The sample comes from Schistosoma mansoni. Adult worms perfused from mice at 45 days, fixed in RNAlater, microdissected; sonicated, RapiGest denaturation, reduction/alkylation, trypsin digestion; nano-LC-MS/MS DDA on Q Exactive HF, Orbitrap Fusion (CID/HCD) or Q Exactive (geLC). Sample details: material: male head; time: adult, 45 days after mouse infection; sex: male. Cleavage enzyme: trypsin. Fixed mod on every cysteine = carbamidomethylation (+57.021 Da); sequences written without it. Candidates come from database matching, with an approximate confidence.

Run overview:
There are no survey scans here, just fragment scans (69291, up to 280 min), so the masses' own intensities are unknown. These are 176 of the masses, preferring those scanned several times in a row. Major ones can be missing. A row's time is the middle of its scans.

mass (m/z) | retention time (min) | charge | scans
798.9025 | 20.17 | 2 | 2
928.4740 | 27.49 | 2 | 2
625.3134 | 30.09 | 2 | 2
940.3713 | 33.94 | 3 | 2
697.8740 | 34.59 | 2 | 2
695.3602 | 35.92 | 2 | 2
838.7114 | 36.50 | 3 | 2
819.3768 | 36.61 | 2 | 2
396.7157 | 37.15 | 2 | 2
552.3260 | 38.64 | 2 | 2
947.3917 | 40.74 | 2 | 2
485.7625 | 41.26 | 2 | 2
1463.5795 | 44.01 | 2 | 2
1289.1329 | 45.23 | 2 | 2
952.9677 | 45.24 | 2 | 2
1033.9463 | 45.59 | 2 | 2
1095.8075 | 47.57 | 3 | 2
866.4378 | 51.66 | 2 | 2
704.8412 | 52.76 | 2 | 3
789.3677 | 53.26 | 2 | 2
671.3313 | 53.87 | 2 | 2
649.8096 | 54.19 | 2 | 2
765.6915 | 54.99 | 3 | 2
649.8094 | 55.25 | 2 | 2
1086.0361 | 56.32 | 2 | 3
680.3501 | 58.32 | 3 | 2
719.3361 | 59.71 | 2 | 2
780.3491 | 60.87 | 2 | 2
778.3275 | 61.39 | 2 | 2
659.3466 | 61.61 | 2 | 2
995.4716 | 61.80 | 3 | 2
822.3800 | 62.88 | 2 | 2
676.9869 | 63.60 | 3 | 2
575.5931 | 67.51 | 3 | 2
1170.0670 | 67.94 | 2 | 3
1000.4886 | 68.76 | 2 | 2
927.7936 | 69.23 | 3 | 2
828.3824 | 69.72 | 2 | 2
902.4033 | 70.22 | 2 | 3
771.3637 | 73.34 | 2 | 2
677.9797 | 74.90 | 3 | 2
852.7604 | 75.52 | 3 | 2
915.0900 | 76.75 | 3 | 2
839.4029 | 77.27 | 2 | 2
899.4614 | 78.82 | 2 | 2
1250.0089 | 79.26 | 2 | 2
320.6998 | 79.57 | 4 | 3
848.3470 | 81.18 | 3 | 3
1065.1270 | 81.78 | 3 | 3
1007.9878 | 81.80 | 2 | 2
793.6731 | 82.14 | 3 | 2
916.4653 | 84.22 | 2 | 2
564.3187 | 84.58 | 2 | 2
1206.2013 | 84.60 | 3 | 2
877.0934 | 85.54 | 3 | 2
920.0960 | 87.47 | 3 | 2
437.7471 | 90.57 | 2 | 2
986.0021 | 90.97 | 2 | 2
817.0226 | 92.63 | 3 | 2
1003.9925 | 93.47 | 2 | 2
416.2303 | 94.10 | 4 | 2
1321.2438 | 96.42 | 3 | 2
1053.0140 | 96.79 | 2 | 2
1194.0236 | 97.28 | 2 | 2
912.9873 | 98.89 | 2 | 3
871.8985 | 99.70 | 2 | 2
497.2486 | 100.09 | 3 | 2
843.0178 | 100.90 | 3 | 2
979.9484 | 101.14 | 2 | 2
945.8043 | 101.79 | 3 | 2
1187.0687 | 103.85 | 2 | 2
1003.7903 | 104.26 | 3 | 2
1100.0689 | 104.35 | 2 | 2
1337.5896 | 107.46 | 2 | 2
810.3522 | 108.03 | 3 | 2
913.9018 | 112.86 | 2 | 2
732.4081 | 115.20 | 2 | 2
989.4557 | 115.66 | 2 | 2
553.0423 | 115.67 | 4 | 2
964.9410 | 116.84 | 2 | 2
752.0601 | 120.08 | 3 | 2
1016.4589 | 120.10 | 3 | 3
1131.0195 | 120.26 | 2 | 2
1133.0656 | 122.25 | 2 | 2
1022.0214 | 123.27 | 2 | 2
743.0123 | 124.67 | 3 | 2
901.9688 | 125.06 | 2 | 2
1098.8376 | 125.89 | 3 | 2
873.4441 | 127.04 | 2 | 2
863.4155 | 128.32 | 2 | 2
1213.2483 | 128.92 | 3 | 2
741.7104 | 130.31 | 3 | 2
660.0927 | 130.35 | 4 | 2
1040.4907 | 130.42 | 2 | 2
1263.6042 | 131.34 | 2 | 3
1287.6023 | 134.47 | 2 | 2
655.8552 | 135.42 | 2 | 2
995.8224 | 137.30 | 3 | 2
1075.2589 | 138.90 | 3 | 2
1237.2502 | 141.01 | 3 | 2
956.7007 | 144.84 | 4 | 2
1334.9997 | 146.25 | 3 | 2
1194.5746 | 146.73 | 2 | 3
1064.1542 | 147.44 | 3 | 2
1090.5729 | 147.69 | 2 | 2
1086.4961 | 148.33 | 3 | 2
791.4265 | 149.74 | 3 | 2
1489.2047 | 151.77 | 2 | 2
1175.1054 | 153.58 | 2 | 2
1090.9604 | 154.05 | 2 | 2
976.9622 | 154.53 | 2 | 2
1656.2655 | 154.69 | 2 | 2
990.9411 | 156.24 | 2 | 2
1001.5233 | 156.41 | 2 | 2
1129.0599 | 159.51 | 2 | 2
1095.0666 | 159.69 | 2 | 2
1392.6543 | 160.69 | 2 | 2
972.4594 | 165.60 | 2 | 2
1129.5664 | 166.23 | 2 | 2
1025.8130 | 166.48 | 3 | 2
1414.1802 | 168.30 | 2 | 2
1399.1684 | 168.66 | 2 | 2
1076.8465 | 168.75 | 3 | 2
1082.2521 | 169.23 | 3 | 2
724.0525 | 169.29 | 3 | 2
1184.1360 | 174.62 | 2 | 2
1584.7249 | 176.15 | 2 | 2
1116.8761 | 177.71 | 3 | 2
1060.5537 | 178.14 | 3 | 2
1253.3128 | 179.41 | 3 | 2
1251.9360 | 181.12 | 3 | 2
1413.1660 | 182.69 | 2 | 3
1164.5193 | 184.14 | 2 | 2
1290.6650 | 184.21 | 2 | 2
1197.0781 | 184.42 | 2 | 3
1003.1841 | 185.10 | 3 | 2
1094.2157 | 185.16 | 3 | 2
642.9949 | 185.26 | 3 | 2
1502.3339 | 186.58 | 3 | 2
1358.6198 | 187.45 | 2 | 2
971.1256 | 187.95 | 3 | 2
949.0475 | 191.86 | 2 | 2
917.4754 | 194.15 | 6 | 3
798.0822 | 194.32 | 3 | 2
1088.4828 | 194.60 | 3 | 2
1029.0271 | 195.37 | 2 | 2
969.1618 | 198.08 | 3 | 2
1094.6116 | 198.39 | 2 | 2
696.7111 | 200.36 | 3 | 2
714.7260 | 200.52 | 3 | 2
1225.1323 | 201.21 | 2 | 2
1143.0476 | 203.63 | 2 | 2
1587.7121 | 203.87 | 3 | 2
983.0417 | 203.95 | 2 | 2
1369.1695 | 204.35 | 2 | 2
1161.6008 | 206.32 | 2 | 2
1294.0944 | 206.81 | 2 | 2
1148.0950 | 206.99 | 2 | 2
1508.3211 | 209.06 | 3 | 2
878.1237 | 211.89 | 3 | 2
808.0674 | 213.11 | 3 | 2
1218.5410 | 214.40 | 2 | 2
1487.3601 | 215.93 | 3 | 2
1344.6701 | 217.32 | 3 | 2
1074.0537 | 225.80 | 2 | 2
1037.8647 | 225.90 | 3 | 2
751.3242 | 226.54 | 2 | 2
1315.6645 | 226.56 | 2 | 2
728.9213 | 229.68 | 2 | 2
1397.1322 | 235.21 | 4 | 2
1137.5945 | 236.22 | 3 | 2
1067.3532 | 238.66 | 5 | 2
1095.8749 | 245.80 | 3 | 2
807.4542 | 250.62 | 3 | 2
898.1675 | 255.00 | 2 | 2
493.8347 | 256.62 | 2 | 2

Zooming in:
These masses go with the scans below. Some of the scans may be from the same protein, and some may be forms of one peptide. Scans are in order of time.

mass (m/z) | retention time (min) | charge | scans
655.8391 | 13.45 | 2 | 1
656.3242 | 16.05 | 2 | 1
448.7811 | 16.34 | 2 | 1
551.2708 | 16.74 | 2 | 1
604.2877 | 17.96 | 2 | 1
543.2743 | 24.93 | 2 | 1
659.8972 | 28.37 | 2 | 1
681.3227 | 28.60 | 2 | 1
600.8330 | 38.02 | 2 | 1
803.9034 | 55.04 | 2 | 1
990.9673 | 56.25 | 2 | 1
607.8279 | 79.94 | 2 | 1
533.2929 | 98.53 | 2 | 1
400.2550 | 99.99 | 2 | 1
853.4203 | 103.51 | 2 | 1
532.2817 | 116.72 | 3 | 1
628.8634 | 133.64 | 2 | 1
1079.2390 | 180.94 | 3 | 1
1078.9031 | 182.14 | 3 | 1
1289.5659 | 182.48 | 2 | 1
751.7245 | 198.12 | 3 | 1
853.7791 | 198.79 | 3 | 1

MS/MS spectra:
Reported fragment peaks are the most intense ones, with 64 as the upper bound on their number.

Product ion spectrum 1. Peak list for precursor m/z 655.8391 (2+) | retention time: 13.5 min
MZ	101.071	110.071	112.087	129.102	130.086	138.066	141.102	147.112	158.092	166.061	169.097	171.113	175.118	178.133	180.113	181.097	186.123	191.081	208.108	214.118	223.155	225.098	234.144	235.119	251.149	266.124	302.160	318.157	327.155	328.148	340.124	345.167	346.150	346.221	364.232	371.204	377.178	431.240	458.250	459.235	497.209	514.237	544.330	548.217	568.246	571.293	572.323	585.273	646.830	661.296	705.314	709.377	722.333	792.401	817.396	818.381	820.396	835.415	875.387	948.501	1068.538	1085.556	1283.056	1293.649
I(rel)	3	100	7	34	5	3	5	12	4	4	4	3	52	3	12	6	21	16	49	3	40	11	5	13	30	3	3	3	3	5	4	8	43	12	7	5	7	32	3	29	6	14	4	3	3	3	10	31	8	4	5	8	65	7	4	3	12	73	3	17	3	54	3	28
Candidates, best first:
1. QPHIIHAHSDR - 0.99
Source protein: Uncharacterized protein (A0A5K4EAW1)
Annotated peaks: y1+ 175.12 | y3+ 377.18 | y4+ 514.24 | y5+ 585.27 | y6+ 722.33 | y7+ 835.42 | y8+ 948.50 | y9+ 1085.56 | y1-NH3+ 158.09 | y4-NH3+ 497.21 | y5-NH3+ 568.25 | y9-NH3+ 1068.54 | b2-H2O+ 208.11 | b3-H2O+ 345.17 | b3-NH3+ 346.15 | b4-H2O+ 458.25 | b4-NH3+ 459.24 | b5-NH3+ 572.32 | b6-NH3+ 709.38 | a1+ 101.07 | prec-H2O++ 646.83 | internal-HI-CO 223.16 | internal-HS 225.10 | internal-PH 235.12 | internal-HI 251.15 | internal-HSD 340.12 | internal-HII 364.23 | H immonium 110.07 | R-NH3 immonium 112.09

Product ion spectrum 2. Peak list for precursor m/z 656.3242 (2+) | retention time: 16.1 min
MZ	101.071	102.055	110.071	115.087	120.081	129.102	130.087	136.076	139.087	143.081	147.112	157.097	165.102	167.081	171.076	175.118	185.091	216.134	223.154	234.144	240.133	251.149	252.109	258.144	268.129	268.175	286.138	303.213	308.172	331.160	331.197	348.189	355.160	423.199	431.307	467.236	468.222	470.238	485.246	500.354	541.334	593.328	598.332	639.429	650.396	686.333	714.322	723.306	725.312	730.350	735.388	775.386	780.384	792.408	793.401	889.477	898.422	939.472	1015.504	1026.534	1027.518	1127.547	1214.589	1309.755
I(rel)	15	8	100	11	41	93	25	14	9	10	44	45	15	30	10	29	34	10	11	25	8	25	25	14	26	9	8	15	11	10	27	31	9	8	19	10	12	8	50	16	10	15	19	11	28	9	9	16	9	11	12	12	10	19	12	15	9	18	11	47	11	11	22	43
Candidates, best first:
1. PSTSFGHLHNSK - 0.99
Source protein: Uncharacterized protein (A0A5K4EAW1)
Annotated peaks: y1+ 147.11 | y2+ 234.14 | y3+ 348.19 | y4+ 485.25 | y5+ 598.33 | y6+ 735.39 | y7+ 792.41 | y8+ 939.47 | y8++ 470.24 | y10+ 1127.55 | y11+ 1214.59 | b2+ 185.09 | b3+ 286.14 | b7+ 714.32 | y1-H2O+ 129.10 | y1-NH3+ 130.09 | y2-H2O+ 216.13 | y3-NH3+ 331.16 | y4-H2O+ 467.24 | y4-NH3+ 468.22 | y7-NH3+ 775.39 | b2-H2O+ 167.08 | b3-H2O+ 268.13 | b4-H2O+ 355.16 | a2+ 157.10 | a3+ 258.14 | internal-HL-CO 223.15 | internal-HL 251.15 | internal-HN 252.11 | internal-GHL 308.17 | H immonium 110.07 | F immonium 120.08

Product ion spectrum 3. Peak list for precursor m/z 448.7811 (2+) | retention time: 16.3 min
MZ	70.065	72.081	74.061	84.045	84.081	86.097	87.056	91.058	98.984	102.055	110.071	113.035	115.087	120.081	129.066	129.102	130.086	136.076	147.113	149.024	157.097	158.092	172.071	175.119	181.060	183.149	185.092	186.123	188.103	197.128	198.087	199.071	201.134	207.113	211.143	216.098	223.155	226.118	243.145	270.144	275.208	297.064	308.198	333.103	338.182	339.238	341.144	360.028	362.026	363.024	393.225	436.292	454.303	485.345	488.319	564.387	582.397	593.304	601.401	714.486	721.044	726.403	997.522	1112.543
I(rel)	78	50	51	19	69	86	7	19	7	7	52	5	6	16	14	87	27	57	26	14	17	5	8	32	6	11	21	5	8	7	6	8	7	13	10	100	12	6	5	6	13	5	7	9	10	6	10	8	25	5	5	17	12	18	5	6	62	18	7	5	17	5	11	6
Candidates, best first:
1. TNVPPLKK - 0.99
Source protein: Uncharacterized protein (A0A5K4EAW1)
Annotated peaks: y1+ 147.11 | y2+ 275.21 | y4+ 485.35 | y5+ 582.40 | b2+ 216.10 | y1-H2O+ 129.10 | y1-NH3+ 130.09 | b2-H2O+ 198.09 | b2-NH3+ 199.07 | a1+ 74.06 | a2+ 188.10 | internal-PL-CO 183.15 | internal-VP 197.13 | internal-PL 211.14 | internal-PPL 308.20 | internal-PLK 339.24 | internal-PPLK 436.29 | P immonium 70.07 | V immonium 72.08 | K-NH3 immonium 84.08 | L/I immonium 86.10 | N immonium 87.06

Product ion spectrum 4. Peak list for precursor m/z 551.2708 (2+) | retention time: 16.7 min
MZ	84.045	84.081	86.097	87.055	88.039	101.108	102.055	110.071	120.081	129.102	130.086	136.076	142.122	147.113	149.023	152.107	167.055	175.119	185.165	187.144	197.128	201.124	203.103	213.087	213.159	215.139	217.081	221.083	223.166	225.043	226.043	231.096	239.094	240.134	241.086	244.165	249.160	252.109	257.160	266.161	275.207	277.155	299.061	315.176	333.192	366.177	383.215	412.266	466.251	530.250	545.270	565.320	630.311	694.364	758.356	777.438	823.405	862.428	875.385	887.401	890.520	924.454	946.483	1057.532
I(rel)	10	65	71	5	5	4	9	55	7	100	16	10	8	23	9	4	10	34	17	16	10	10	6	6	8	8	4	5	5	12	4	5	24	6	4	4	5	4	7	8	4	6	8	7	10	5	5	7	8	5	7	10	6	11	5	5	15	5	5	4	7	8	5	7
Candidates, best first:
1. LTEEVM[Oxidation]AHR - 0.99
Source protein: Uncharacterized protein (A0A5K4EAW1)
Annotated peaks: y1+ 175.12 | y3+ 383.22 | y4+ 530.25 | y6+ 758.36 | y7+ 887.40 | b2+ 215.14 | y4-CH4SO+ 466.25 | y5-CH4SO+ 565.32 | y6-CH4SO+ 694.36 | y7-CH4SO+ 823.41 | y8-CH4SO+ 924.45 | b2-H2O+ 197.13 | a2+ 187.14 | E-H2O immonium 84.05 | L/I immonium 86.10 | E immonium 102.06 | H immonium 110.07

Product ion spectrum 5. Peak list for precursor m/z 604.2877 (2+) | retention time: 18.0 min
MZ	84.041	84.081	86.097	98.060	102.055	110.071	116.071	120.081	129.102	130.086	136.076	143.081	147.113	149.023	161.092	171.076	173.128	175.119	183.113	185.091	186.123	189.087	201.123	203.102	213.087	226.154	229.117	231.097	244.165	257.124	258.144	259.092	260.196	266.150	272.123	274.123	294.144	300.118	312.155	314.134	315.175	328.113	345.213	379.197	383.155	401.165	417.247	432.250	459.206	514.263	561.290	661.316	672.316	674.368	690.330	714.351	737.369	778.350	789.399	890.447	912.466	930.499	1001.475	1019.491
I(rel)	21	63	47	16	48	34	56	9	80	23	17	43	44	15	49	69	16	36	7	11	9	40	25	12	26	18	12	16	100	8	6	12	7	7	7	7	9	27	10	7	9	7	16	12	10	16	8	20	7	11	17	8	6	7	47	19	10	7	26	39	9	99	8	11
Candidates, best first:
1. STETVEESTPK - 0.99
Source protein: GrpE protein homolog (A0A3Q0KGT2)
Annotated peaks: y1+ 147.11 | y2+ 244.17 | y3+ 345.21 | y4+ 432.25 | y5+ 561.29 | y6+ 690.33 | y7+ 789.40 | y8+ 890.45 | y9+ 1019.49 | b2+ 189.09 | y1-H2O+ 129.10 | y1-NH3+ 130.09 | y2-H2O+ 226.15 | y6-H2O+ 672.32 | y9-H2O+ 1001.48 | b2-H2O+ 171.08 | b3-H2O+ 300.12 | b4-H2O+ 401.17 | a2+ 161.09 | internal-ETVE 459.21 | K-NH3 immonium 84.08 | E immonium 102.06

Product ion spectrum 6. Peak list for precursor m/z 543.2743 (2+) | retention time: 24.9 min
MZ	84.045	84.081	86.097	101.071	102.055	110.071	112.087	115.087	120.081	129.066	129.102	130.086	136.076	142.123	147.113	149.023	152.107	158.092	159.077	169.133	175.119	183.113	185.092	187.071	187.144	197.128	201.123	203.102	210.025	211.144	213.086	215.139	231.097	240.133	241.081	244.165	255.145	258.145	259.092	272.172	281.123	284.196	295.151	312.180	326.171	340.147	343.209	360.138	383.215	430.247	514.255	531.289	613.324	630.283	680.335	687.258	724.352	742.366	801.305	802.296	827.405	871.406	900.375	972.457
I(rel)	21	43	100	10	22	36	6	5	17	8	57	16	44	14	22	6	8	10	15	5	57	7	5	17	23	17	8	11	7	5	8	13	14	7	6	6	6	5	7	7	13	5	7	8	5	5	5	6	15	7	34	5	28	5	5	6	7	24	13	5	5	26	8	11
Relative to scan 4, this peptide measures about 15.99 Da lighter. The peaks in common include scan 4's b2+, y1+ and y3+. Shifted by that mass: scan 4's y4+ to 514.26, y6+ to 742.37, y7+ to 871.41.
Candidates, best first:
1. LTEEVMAHR - 0.99
Source protein: Uncharacterized protein (A0A5K4EAW1)
Annotated peaks: y1+ 175.12 | y2+ 312.18 | y3+ 383.22 | y4+ 514.26 | y5+ 613.32 | y6+ 742.37 | y7+ 871.41 | y8+ 972.46 | b2+ 215.14 | y1-NH3+ 158.09 | y2-NH3+ 295.15 | y6-H2O+ 724.35 | b2-H2O+ 197.13 | b3-H2O+ 326.17 | a2+ 187.14 | internal-TE-CO 203.10 | internal-TE-H2O 213.09 | internal-TE 231.10 | internal-EE-H2O 241.08 | internal-EE 259.09 | internal-TEE 360.14 | E-H2O immonium 84.05 | L/I immonium 86.10 | E immonium 102.06 | H immonium 110.07 | R-NH3 immonium 112.09

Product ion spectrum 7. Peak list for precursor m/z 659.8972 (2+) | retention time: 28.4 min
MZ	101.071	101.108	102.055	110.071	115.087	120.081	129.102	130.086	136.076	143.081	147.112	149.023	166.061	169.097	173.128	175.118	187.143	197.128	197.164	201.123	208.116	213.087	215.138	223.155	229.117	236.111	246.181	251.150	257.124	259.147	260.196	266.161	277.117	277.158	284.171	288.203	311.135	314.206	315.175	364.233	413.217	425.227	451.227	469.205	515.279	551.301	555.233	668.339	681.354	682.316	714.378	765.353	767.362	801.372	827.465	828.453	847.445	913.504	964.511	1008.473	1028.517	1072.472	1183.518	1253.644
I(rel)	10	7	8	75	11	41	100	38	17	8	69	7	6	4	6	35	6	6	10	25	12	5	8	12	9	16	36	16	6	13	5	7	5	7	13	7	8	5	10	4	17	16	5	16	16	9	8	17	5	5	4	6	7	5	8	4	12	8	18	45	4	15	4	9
Candidates, best first:
1. KIIHLESTLHK - 0.99
Source protein: Uncharacterized protein (A0A5K4EAW1)
Annotated peaks: y1+ 147.11 | y2+ 284.17 | y6+ 714.38 | y7+ 827.47 | y8+ 964.51 | y1-H2O+ 129.10 | y1-NH3+ 130.09 | y2-H2O+ 266.16 | a1+ 101.11 | internal-IIH 364.23 | E immonium 102.06 | H immonium 110.07

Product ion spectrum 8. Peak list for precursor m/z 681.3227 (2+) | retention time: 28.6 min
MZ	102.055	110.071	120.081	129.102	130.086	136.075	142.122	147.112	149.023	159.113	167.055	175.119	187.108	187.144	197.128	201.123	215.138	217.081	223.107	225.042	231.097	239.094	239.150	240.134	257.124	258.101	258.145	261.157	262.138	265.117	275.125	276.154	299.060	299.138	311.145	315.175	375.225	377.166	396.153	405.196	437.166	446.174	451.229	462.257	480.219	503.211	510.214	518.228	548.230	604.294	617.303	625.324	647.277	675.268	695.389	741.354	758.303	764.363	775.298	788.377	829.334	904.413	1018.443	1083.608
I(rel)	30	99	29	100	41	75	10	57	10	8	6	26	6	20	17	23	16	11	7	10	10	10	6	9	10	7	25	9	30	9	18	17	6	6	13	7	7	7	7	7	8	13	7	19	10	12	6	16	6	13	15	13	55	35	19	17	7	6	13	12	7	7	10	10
Candidates, best first:
1. ITENYHNLDDK - 0.99
Source protein: GrpE protein homolog (A0A3Q0KGT2)
Annotated peaks: y1+ 147.11 | y2+ 262.14 | y3+ 377.17 | y5+ 604.29 | y6+ 741.35 | y7+ 904.41 | b2+ 215.14 | y1-H2O+ 129.10 | y1-NH3+ 130.09 | b2-H2O+ 197.13 | a2+ 187.14 | internal-HNLD 480.22 | E immonium 102.06 | H immonium 110.07 | Y immonium 136.08

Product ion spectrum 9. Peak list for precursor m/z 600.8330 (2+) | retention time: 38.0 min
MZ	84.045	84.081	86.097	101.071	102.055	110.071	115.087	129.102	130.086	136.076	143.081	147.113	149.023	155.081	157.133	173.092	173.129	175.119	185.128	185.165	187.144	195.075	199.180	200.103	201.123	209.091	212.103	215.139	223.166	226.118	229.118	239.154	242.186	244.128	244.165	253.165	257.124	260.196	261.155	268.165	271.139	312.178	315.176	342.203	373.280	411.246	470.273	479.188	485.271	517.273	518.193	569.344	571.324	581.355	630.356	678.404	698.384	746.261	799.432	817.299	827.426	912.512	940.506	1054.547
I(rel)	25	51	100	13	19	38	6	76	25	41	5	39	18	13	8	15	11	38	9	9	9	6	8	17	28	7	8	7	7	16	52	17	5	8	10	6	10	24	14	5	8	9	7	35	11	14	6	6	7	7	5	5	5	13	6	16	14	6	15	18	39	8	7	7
Candidates, best first:
1. ARLEVEELNK - 0.98
Source protein: Beta-parvin-related (G4LVL5)
Annotated peaks: y1+ 147.11 | y2+ 261.16 | b4+ 470.27 | b5+ 569.34 | b6+ 698.38 | b7+ 827.43 | b8+ 940.51 | b9+ 1054.55 | y1-H2O+ 129.10 | y1-NH3+ 130.09 | y2-NH3+ 244.13 | y4-H2O+ 485.27 | a7+ 799.43 | a8+ 912.51 | internal-LEV 342.20 | E-H2O immonium 84.05 | K-NH3 immonium 84.08 | L/I immonium 86.10 | E immonium 102.06

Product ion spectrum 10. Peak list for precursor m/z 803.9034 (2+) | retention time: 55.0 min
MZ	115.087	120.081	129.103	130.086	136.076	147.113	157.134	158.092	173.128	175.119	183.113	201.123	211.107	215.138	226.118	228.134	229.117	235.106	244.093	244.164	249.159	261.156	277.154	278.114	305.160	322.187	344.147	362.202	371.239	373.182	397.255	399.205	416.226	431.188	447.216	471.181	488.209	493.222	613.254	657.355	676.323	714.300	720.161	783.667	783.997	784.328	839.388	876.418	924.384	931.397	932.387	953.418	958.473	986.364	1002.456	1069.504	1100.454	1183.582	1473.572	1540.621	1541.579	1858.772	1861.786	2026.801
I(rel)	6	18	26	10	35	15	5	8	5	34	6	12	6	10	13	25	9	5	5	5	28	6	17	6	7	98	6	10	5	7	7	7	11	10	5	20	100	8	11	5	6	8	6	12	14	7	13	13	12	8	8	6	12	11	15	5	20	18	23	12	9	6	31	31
Candidates, best first:
1. IYFPQSYSSHHLK - 0.90
Source protein: Uncharacterized protein (A0A5K4EAW1)
Annotated peaks: y1+ 147.11 | y3+ 397.26 | y8+ 958.47 | y10+ 1183.58 | b2+ 277.15 | y1-H2O+ 129.10 | y1-NH3+ 130.09 | y9-NH3+ 1069.50 | a2+ 249.16 | F immonium 120.08 | Y immonium 136.08

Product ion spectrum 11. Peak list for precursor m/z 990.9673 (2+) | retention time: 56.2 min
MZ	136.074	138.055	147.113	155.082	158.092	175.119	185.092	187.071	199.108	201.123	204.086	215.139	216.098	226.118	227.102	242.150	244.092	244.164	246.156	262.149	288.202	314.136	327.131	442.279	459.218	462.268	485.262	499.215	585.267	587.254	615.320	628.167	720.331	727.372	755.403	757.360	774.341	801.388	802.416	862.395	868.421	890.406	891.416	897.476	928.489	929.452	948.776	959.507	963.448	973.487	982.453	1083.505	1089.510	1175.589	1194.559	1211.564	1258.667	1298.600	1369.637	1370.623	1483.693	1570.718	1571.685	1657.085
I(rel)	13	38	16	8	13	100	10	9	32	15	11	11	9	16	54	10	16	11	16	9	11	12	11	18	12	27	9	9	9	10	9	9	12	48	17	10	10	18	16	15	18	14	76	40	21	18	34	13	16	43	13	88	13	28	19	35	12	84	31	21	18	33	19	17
Candidates, best first:
1. IAPESNASQTNNYESISR - 0.99
Source protein: Uncharacterized protein (A0A5K4EAW1)
Annotated peaks: y1+ 175.12 | y2+ 262.15 | y4+ 462.27 | y7+ 868.42 | y8+ 982.45 | y9+ 1083.51 | y10+ 1211.56 | y11+ 1298.60 | y12+ 1369.64 | y13+ 1483.69 | y14+ 1570.72 | y1-NH3+ 158.09 | y10-NH3+ 1194.56 | y16-NH3++ 890.41 | internal-PES 314.14 | internal-PESNA 499.22 | Y immonium 136.07

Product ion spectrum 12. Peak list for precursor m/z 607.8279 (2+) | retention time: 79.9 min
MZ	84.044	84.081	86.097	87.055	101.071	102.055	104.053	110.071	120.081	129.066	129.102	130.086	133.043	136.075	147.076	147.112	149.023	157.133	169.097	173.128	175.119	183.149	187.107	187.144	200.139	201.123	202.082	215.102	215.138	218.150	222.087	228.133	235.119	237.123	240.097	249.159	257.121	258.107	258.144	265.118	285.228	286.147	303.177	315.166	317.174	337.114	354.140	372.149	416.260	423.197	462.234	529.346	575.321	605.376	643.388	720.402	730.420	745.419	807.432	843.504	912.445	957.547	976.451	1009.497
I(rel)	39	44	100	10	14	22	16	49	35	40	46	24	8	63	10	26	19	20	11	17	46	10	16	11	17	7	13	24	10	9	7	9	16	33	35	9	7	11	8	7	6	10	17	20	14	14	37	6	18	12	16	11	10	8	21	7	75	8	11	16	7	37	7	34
Candidates, best first:
1. EQNLSNLLQR - 0.99
Source protein: Uncharacterized protein (A0A5K4EAW1)
Annotated peaks: y1+ 175.12 | y2+ 303.18 | y3+ 416.26 | y4+ 529.35 | y5+ 643.39 | y6+ 730.42 | y7+ 843.50 | y8+ 957.55 | b2+ 258.11 | b3+ 372.15 | y2-NH3+ 286.15 | b2-H2O+ 240.10 | b3-H2O+ 354.14 | a1+ 102.06 | internal-NLS 315.17 | E-H2O immonium 84.04 | L/I immonium 86.10 | N immonium 87.06 | Q immonium 101.07

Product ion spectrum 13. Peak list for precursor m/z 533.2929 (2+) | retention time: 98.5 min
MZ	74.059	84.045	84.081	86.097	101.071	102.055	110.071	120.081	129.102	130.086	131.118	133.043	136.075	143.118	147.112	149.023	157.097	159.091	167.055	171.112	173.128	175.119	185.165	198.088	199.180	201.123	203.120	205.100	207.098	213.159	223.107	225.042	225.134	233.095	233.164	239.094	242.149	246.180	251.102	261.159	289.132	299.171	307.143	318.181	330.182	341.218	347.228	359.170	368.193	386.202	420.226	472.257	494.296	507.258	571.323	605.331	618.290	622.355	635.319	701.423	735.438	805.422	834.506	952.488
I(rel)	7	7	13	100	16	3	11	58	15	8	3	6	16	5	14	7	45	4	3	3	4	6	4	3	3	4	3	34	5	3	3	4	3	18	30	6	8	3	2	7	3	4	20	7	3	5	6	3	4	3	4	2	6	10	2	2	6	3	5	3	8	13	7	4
Candidates, best first:
1. LFGIQSLCK - 0.99
Source protein: GrpE protein homolog (A0A3Q0KGT2)
Annotated peaks: y1+ 147.11 | y2+ 307.14 | y3+ 420.23 | y4+ 507.26 | y5+ 635.32 | y7+ 805.42 | y8+ 952.49 | b2+ 261.16 | b3+ 318.18 | y1-H2O+ 129.10 | y1-NH3+ 130.09 | y2-H2O+ 289.13 | y5-NH3+ 618.29 | a2+ 233.16 | internal-GI-CO 143.12 | internal-GI 171.11 | internal-SL-CO 173.13 | internal-SL 201.12 | internal-IQ 242.15 | internal-GIQ 299.17 | internal-GIQS 386.20 | Q-NH3 immonium 84.05 | K-NH3 immonium 84.08 | L/I immonium 86.10 | Q immonium 101.07 | F immonium 120.08 | C(cam) immonium 133.04

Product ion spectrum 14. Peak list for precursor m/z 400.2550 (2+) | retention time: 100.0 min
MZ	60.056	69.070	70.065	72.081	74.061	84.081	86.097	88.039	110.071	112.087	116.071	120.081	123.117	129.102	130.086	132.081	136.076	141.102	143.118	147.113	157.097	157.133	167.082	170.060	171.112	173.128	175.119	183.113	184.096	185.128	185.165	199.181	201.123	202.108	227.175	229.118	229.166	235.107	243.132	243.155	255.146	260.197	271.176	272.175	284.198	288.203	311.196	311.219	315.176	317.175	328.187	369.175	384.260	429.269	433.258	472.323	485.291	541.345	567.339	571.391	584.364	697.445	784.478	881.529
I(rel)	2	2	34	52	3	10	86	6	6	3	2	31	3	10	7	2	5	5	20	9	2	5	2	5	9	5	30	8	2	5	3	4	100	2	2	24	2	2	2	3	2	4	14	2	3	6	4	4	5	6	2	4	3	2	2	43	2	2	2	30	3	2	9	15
Candidates, best first:
1. DLVAILR - 0.75
Source protein: Beta-parvin-related (G4LVL5), if the peptide is right
Annotated peaks: y1+ 175.12 | y2+ 288.20 | y4+ 472.32 | y5+ 571.39 | b2+ 229.12 | b3+ 328.19 | y2-NH3+ 271.18 | y3-NH3+ 384.26 | a1+ 88.04 | a2+ 201.12 | internal-VA-CO 143.12 | internal-AI-CO 157.13 | internal-VA 171.11 | internal-AI 185.13 | internal-IL-CO 199.18 | internal-IL 227.18 | internal-LVA 284.20 | V immonium 72.08 | L/I immonium 86.10 | R-NH3 immonium 112.09

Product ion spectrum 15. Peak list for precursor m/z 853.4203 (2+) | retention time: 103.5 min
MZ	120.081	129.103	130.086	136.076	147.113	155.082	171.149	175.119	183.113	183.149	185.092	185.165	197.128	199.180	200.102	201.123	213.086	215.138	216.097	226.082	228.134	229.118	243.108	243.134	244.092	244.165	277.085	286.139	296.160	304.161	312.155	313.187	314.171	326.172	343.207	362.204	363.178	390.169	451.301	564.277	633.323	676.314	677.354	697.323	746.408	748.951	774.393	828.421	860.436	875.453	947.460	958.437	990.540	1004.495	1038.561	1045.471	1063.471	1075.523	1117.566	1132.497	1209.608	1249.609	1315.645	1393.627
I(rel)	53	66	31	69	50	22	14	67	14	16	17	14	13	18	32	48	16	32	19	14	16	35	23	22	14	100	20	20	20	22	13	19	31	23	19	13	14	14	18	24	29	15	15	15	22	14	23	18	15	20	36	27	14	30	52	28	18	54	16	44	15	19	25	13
Candidates, best first:
1. QAIEM[Oxidation]AVSALTTDDPK - 0.99
Source protein: Beta-parvin-related (G4LVL5)
Annotated peaks: y1+ 147.11 | y2+ 244.17 | y6+ 676.31 | y8+ 860.44 | y9+ 947.46 | y11+ 1117.57 | y13+ 1393.63 | y13++ 697.32 | b2+ 200.10 | b3+ 313.19 | y1-H2O+ 129.10 | y1-NH3+ 130.09 | b3-NH3+ 296.16 | internal-AIE 314.17 | internal-IEM[Oxidation] 390.17

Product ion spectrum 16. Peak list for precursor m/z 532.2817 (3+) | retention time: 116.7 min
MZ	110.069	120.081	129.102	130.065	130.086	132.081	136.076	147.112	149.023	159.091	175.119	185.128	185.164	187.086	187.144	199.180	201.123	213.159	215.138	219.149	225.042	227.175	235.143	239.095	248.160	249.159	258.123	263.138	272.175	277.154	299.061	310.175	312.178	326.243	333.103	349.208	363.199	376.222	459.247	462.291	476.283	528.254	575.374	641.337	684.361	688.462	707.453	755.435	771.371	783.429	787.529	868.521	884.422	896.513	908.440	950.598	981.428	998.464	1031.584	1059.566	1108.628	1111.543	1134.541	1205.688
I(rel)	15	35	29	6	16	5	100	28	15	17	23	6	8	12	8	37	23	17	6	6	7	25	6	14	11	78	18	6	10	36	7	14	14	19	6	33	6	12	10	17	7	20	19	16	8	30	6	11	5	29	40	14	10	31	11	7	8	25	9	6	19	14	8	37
Candidates, best first:
1. LLAWINNELSEHR - 0.99
Source protein: Beta-parvin-related (G4LVL5)
Annotated peaks: y1+ 175.12 | y2+ 312.18 | y4+ 528.25 | y5+ 641.34 | y7+ 884.42 | y8+ 998.46 | y9+ 1111.54 | b2+ 227.18 | a2+ 199.18 | W immonium 159.09
Likely interfering peptide: LYVLLITTK/2 at m/z 532.34, with y1+ 147.11 | y2+ 248.16 | b2+ 277.15 | y3+ 349.21 | b3+ 376.22 | y4+ 462.29 | y5+ 575.37 | y6+ 688.46 | y7+ 787.53 | y8+ 950.60

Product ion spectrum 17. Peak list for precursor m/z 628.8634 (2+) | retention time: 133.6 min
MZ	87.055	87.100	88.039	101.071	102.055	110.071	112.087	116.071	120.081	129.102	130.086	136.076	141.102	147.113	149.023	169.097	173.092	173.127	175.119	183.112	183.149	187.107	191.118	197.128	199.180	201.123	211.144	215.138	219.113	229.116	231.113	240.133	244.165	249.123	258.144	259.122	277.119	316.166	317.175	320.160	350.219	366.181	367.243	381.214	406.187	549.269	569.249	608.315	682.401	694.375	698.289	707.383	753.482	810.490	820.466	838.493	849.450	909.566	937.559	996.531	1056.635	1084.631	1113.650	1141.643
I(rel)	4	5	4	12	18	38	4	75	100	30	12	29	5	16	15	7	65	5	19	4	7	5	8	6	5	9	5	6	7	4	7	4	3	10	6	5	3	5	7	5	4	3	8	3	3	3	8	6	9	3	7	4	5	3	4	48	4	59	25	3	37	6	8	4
Candidates, best first:
1. PLRPAFVGVFGP - 0.99
Source protein: GrpE protein homolog (A0A3Q0KGT2)
Annotated peaks: y1+ 116.07 | y2+ 173.09 | y3+ 320.16 | b2+ 211.14 | b3+ 367.24 | b6+ 682.40 | b8+ 838.49 | b9+ 937.56 | b10+ 1084.63 | b11+ 1141.64 | b3-NH3+ 350.22 | a2+ 183.15 | a9+ 909.57 | a10+ 1056.64 | a11+ 1113.65 | internal-PA-CO 141.10 | internal-PA 169.10 | internal-AF-CO 191.12 | internal-AF 219.11 | internal-PAF 316.17 | R-NH3 immonium 112.09 | F immonium 120.08

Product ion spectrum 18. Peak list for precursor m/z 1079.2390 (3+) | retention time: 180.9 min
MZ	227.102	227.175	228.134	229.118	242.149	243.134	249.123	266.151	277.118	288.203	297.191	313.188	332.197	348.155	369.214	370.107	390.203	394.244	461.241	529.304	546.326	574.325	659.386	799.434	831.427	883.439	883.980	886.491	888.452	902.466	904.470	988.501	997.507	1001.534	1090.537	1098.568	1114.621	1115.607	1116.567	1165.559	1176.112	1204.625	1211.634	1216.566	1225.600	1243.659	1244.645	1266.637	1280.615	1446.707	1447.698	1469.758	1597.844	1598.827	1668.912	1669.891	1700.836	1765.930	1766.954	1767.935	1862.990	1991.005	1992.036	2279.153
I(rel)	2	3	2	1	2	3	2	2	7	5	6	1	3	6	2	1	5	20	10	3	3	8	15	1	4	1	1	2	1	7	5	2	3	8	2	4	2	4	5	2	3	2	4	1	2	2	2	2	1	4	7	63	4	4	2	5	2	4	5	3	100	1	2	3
Candidates, best first:
1. LAFELIQAAGMVEPPAKPEEIVAGDSNAVLR - 0.99
Source protein: Beta-parvin-related (G4LVL5)
Annotated peaks: y2+ 288.20 | y6+ 659.39 | y8+ 831.43 | y9+ 902.47 | y10+ 1001.53 | y11+ 1114.62 | y12+ 1243.66 | y14+ 1469.76 | y15+ 1597.84 | y15++ 799.43 | y16+ 1668.91 | y17+ 1765.93 | y18+ 1862.99 | y19+ 1992.04 | y22+ 2279.15 | b3+ 332.20 | b4+ 461.24 | b5+ 574.33 | b8+ 886.49 | b17+ 1766.95 | b17++ 883.98 | y25-NH3++ 1266.64 | b19-NH3++ 988.50 | a5+ 546.33 | internal-EP 227.10 | internal-LI 227.18 | internal-VAG 228.13 | internal-VE 229.12 | internal-IQ 242.15 | internal-EL 243.13 | internal-FE-CO 249.12 | internal-PPA 266.15 | internal-FE 277.12 | internal-PAK 297.19 | internal-IQA 313.19 | internal-AFE 348.16 | internal-FEL 390.20 | internal-PPAK 394.24

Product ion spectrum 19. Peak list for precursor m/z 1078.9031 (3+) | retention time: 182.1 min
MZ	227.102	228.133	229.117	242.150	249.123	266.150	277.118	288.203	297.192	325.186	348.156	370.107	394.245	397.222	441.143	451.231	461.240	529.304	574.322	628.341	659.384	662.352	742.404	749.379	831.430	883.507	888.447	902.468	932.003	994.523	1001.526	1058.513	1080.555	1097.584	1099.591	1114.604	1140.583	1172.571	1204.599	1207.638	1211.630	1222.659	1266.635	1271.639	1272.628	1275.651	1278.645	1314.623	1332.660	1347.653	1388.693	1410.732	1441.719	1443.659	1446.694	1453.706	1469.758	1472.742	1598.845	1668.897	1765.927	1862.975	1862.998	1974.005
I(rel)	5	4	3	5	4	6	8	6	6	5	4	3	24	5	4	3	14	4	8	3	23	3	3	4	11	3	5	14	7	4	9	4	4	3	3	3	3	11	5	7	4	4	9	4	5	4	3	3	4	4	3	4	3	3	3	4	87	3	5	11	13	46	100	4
Candidates, best first:
1. LAFELIQ[Ammonia-loss]AAGM[Oxidation]VEPPAKPEEIVAGDSNAVLR - 0.35
Source protein: Beta-parvin-related (G4LVL5), if the peptide is right
Annotated peaks: y2+ 288.20 | y6+ 659.38 | y8+ 831.43 | y9+ 902.47 | y10+ 1001.53 | y11+ 1114.60 | y16+ 1668.90 | y18+ 1863.00 | b4+ 461.24 | b5+ 574.32 | b14+ 1469.76 | b17+ 1765.93 | b18+ 1862.98 | b18++ 932.00 | y11-NH3+ 1097.58 | b19-H2O+ 1974.01 | internal-EP 227.10 | internal-VAG 228.13 | internal-VE 229.12 | internal-FE-CO 249.12 | internal-PPA 266.15 | internal-FE 277.12 | internal-PAK 297.19 | internal-AFE 348.16 | internal-PPAK 394.25

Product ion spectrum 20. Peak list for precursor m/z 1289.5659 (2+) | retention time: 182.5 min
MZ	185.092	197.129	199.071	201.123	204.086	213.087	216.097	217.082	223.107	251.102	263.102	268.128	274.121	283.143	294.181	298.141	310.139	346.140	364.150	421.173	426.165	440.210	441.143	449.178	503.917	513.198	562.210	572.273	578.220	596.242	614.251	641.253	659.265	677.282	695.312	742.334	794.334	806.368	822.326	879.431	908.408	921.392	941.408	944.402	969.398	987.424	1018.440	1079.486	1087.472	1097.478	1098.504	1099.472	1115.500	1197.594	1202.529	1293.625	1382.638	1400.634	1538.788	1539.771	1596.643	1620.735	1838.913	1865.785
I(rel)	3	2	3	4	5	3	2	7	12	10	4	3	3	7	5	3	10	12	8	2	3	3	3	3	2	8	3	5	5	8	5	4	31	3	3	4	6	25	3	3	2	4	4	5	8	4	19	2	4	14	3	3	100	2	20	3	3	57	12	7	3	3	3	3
Candidates, best first:
1. SYFDTVSSAGYPTSPPDFSDYFK - 0.99
Source protein: Uncharacterized protein (A0A5K4EAW1)
Annotated peaks: y2+ 294.18 | y4+ 572.27 | y6+ 806.37 | y7+ 921.39 | y8+ 1018.44 | y9+ 1115.50 | y10+ 1202.53 | y12+ 1400.63 | y14+ 1620.74 | b2+ 251.10 | b4+ 513.20 | b5+ 614.25 | y3-NH3+ 440.21 | y9-H2O+ 1097.48 | y12-H2O+ 1382.64 | b5-H2O+ 596.24 | b6-H2O+ 695.31 | a2+ 223.11 | internal-SP 185.09 | internal-DT-H2O 199.07 | internal-TV 201.12 | internal-PD 213.09 | internal-SAG 216.10 | internal-DT 217.08 | internal-FD 263.10 | internal-PPD 310.14 | internal-FDT-H2O 346.14 | internal-FDT 364.15 | internal-YFD 426.17 | internal-PDFSD 562.21 | internal-PPDFSD 659.27

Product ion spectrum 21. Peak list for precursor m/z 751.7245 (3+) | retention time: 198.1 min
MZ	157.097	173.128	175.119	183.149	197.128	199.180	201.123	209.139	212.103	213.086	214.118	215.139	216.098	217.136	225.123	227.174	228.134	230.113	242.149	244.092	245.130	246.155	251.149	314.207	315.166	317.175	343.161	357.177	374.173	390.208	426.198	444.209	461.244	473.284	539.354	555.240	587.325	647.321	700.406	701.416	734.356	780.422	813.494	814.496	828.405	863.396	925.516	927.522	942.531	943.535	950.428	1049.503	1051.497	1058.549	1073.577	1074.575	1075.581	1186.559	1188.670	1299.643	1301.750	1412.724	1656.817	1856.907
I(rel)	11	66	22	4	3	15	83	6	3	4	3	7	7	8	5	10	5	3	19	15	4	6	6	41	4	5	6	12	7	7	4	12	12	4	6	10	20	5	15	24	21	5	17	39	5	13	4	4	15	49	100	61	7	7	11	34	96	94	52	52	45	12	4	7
Candidates, best first:
1. GVLQTVNEILHVSESWASQR - 0.99
Source protein: Beta-parvin-related (G4LVL5)
Annotated peaks: y1+ 175.12 | y3+ 390.21 | y4+ 461.24 | y5+ 647.32 | y6+ 734.36 | y7+ 863.40 | y8+ 950.43 | y9+ 1049.50 | y10+ 1186.56 | y11+ 1299.64 | y12+ 1412.72 | y14++ 828.41 | b2+ 157.10 | internal-TVN 315.17 | internal-VNE 343.16 | internal-NEI 357.18 | internal-TVNE 444.21

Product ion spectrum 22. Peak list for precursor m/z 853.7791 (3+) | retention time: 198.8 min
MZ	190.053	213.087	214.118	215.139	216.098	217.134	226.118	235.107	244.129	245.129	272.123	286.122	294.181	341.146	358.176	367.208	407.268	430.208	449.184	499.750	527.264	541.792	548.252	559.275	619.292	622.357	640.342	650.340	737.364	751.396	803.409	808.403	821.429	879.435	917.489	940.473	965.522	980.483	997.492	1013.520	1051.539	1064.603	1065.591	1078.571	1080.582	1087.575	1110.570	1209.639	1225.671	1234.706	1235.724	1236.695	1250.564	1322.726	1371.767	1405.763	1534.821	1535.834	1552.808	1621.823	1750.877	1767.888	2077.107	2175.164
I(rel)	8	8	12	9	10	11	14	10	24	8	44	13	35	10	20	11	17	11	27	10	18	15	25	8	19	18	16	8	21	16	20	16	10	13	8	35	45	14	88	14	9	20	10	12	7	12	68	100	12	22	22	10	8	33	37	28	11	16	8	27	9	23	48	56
Candidates, best first:
1. DGVNPPFANLYHGLVLTESQLFK - 0.99
Source protein: GrpE protein homolog (A0A3Q0KGT2)
Annotated peaks: y2+ 294.18 | y3+ 407.27 | y5+ 622.36 | y6+ 751.40 | y8+ 965.52 | y9+ 1064.60 | y11+ 1234.71 | y12+ 1371.77 | y13+ 1534.82 | y18+ 2077.11 | y19++ 1087.58 | b3+ 272.12 | y19-H2O++ 1078.57 | a3+ 244.13 | internal-PFAN 430.21 | internal-PPFAN 527.26 | internal-PPFANL 640.34 | y13+ isotope 1535.83

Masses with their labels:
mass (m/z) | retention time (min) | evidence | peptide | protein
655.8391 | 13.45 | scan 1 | QPHIIHAHSDR | Uncharacterized protein (A0A5K4EAW1)
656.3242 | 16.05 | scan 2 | PSTSFGHLHNSK | Uncharacterized protein (A0A5K4EAW1)
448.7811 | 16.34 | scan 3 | TNVPPLKK | Uncharacterized protein (A0A5K4EAW1)
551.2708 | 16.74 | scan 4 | LTEEVM[Oxidation]AHR | Uncharacterized protein (A0A5K4EAW1)
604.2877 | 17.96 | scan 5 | STETVEESTPK | GrpE protein homolog (A0A3Q0KGT2)
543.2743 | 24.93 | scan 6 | LTEEVMAHR | Uncharacterized protein (A0A5K4EAW1)
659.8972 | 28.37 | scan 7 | KIIHLESTLHK | Uncharacterized protein (A0A5K4EAW1)
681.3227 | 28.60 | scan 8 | ITENYHNLDDK | GrpE protein homolog (A0A3Q0KGT2)
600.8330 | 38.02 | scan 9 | ARLEVEELNK | Beta-parvin-related (G4LVL5)
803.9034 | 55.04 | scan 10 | IYFPQSYSSHHLK | Uncharacterized protein (A0A5K4EAW1)
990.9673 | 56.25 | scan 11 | IAPESNASQTNNYESISR | Uncharacterized protein (A0A5K4EAW1)
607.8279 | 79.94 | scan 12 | EQNLSNLLQR | Uncharacterized protein (A0A5K4EAW1)
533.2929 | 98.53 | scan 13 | LFGIQSLCK | GrpE protein homolog (A0A3Q0KGT2)
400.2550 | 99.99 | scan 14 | DLVAILR (uncertain) | Beta-parvin-related (G4LVL5), if the peptide is right
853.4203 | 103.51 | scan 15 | QAIEM[Oxidation]AVSALTTDDPK | Beta-parvin-related (G4LVL5)
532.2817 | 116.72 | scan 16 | LLAWINNELSEHR | Beta-parvin-related (G4LVL5)
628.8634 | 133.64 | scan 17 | PLRPAFVGVFGP | GrpE protein homolog (A0A3Q0KGT2)
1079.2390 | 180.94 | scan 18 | LAFELIQAAGMVEPPAKPEEIVAGDSNAVLR | Beta-parvin-related (G4LVL5)
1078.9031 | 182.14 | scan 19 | LAFELIQ[Ammonia-loss]AAGM[Oxidation]VEPPAKPEEIVAGDSNAVLR (only a guess) | Beta-parvin-related (G4LVL5), if the peptide is right
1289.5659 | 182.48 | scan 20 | SYFDTVSSAGYPTSPPDFSDYFK | Uncharacterized protein (A0A5K4EAW1)
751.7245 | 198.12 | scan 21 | GVLQTVNEILHVSESWASQR | Beta-parvin-related (G4LVL5)
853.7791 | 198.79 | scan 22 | DGVNPPFANLYHGLVLTESQLFK | GrpE protein homolog (A0A3Q0KGT2)

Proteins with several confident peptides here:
- Scans 1, 2, 3, 4, 6, 7, 10, 11, 12 and 20: 9 peptides of Uncharacterized protein (A0A5K4EAW1). These scans cover residues 112-119, 138-160, 212-229, 285-293, 378-387, 426-436, 751-762, 795-805 and 829-841 of its 862 residues.
- Scans 5, 8, 13, 17 and 22: 5 peptides of GrpE protein homolog (A0A3Q0KGT2). These scans cover residues 44-54, 70-80, 104-112, 135-157 and 211-222 of its 222 residues.
- Scans 9, 15, 16, 18 and 21: 5 peptides of Beta-parvin-related (G4LVL5). These scans cover residues 26-35, 39-54, 84-96, 142-161 and 306-336 of its 383 residues. Scans 14 and 19 may belong here too.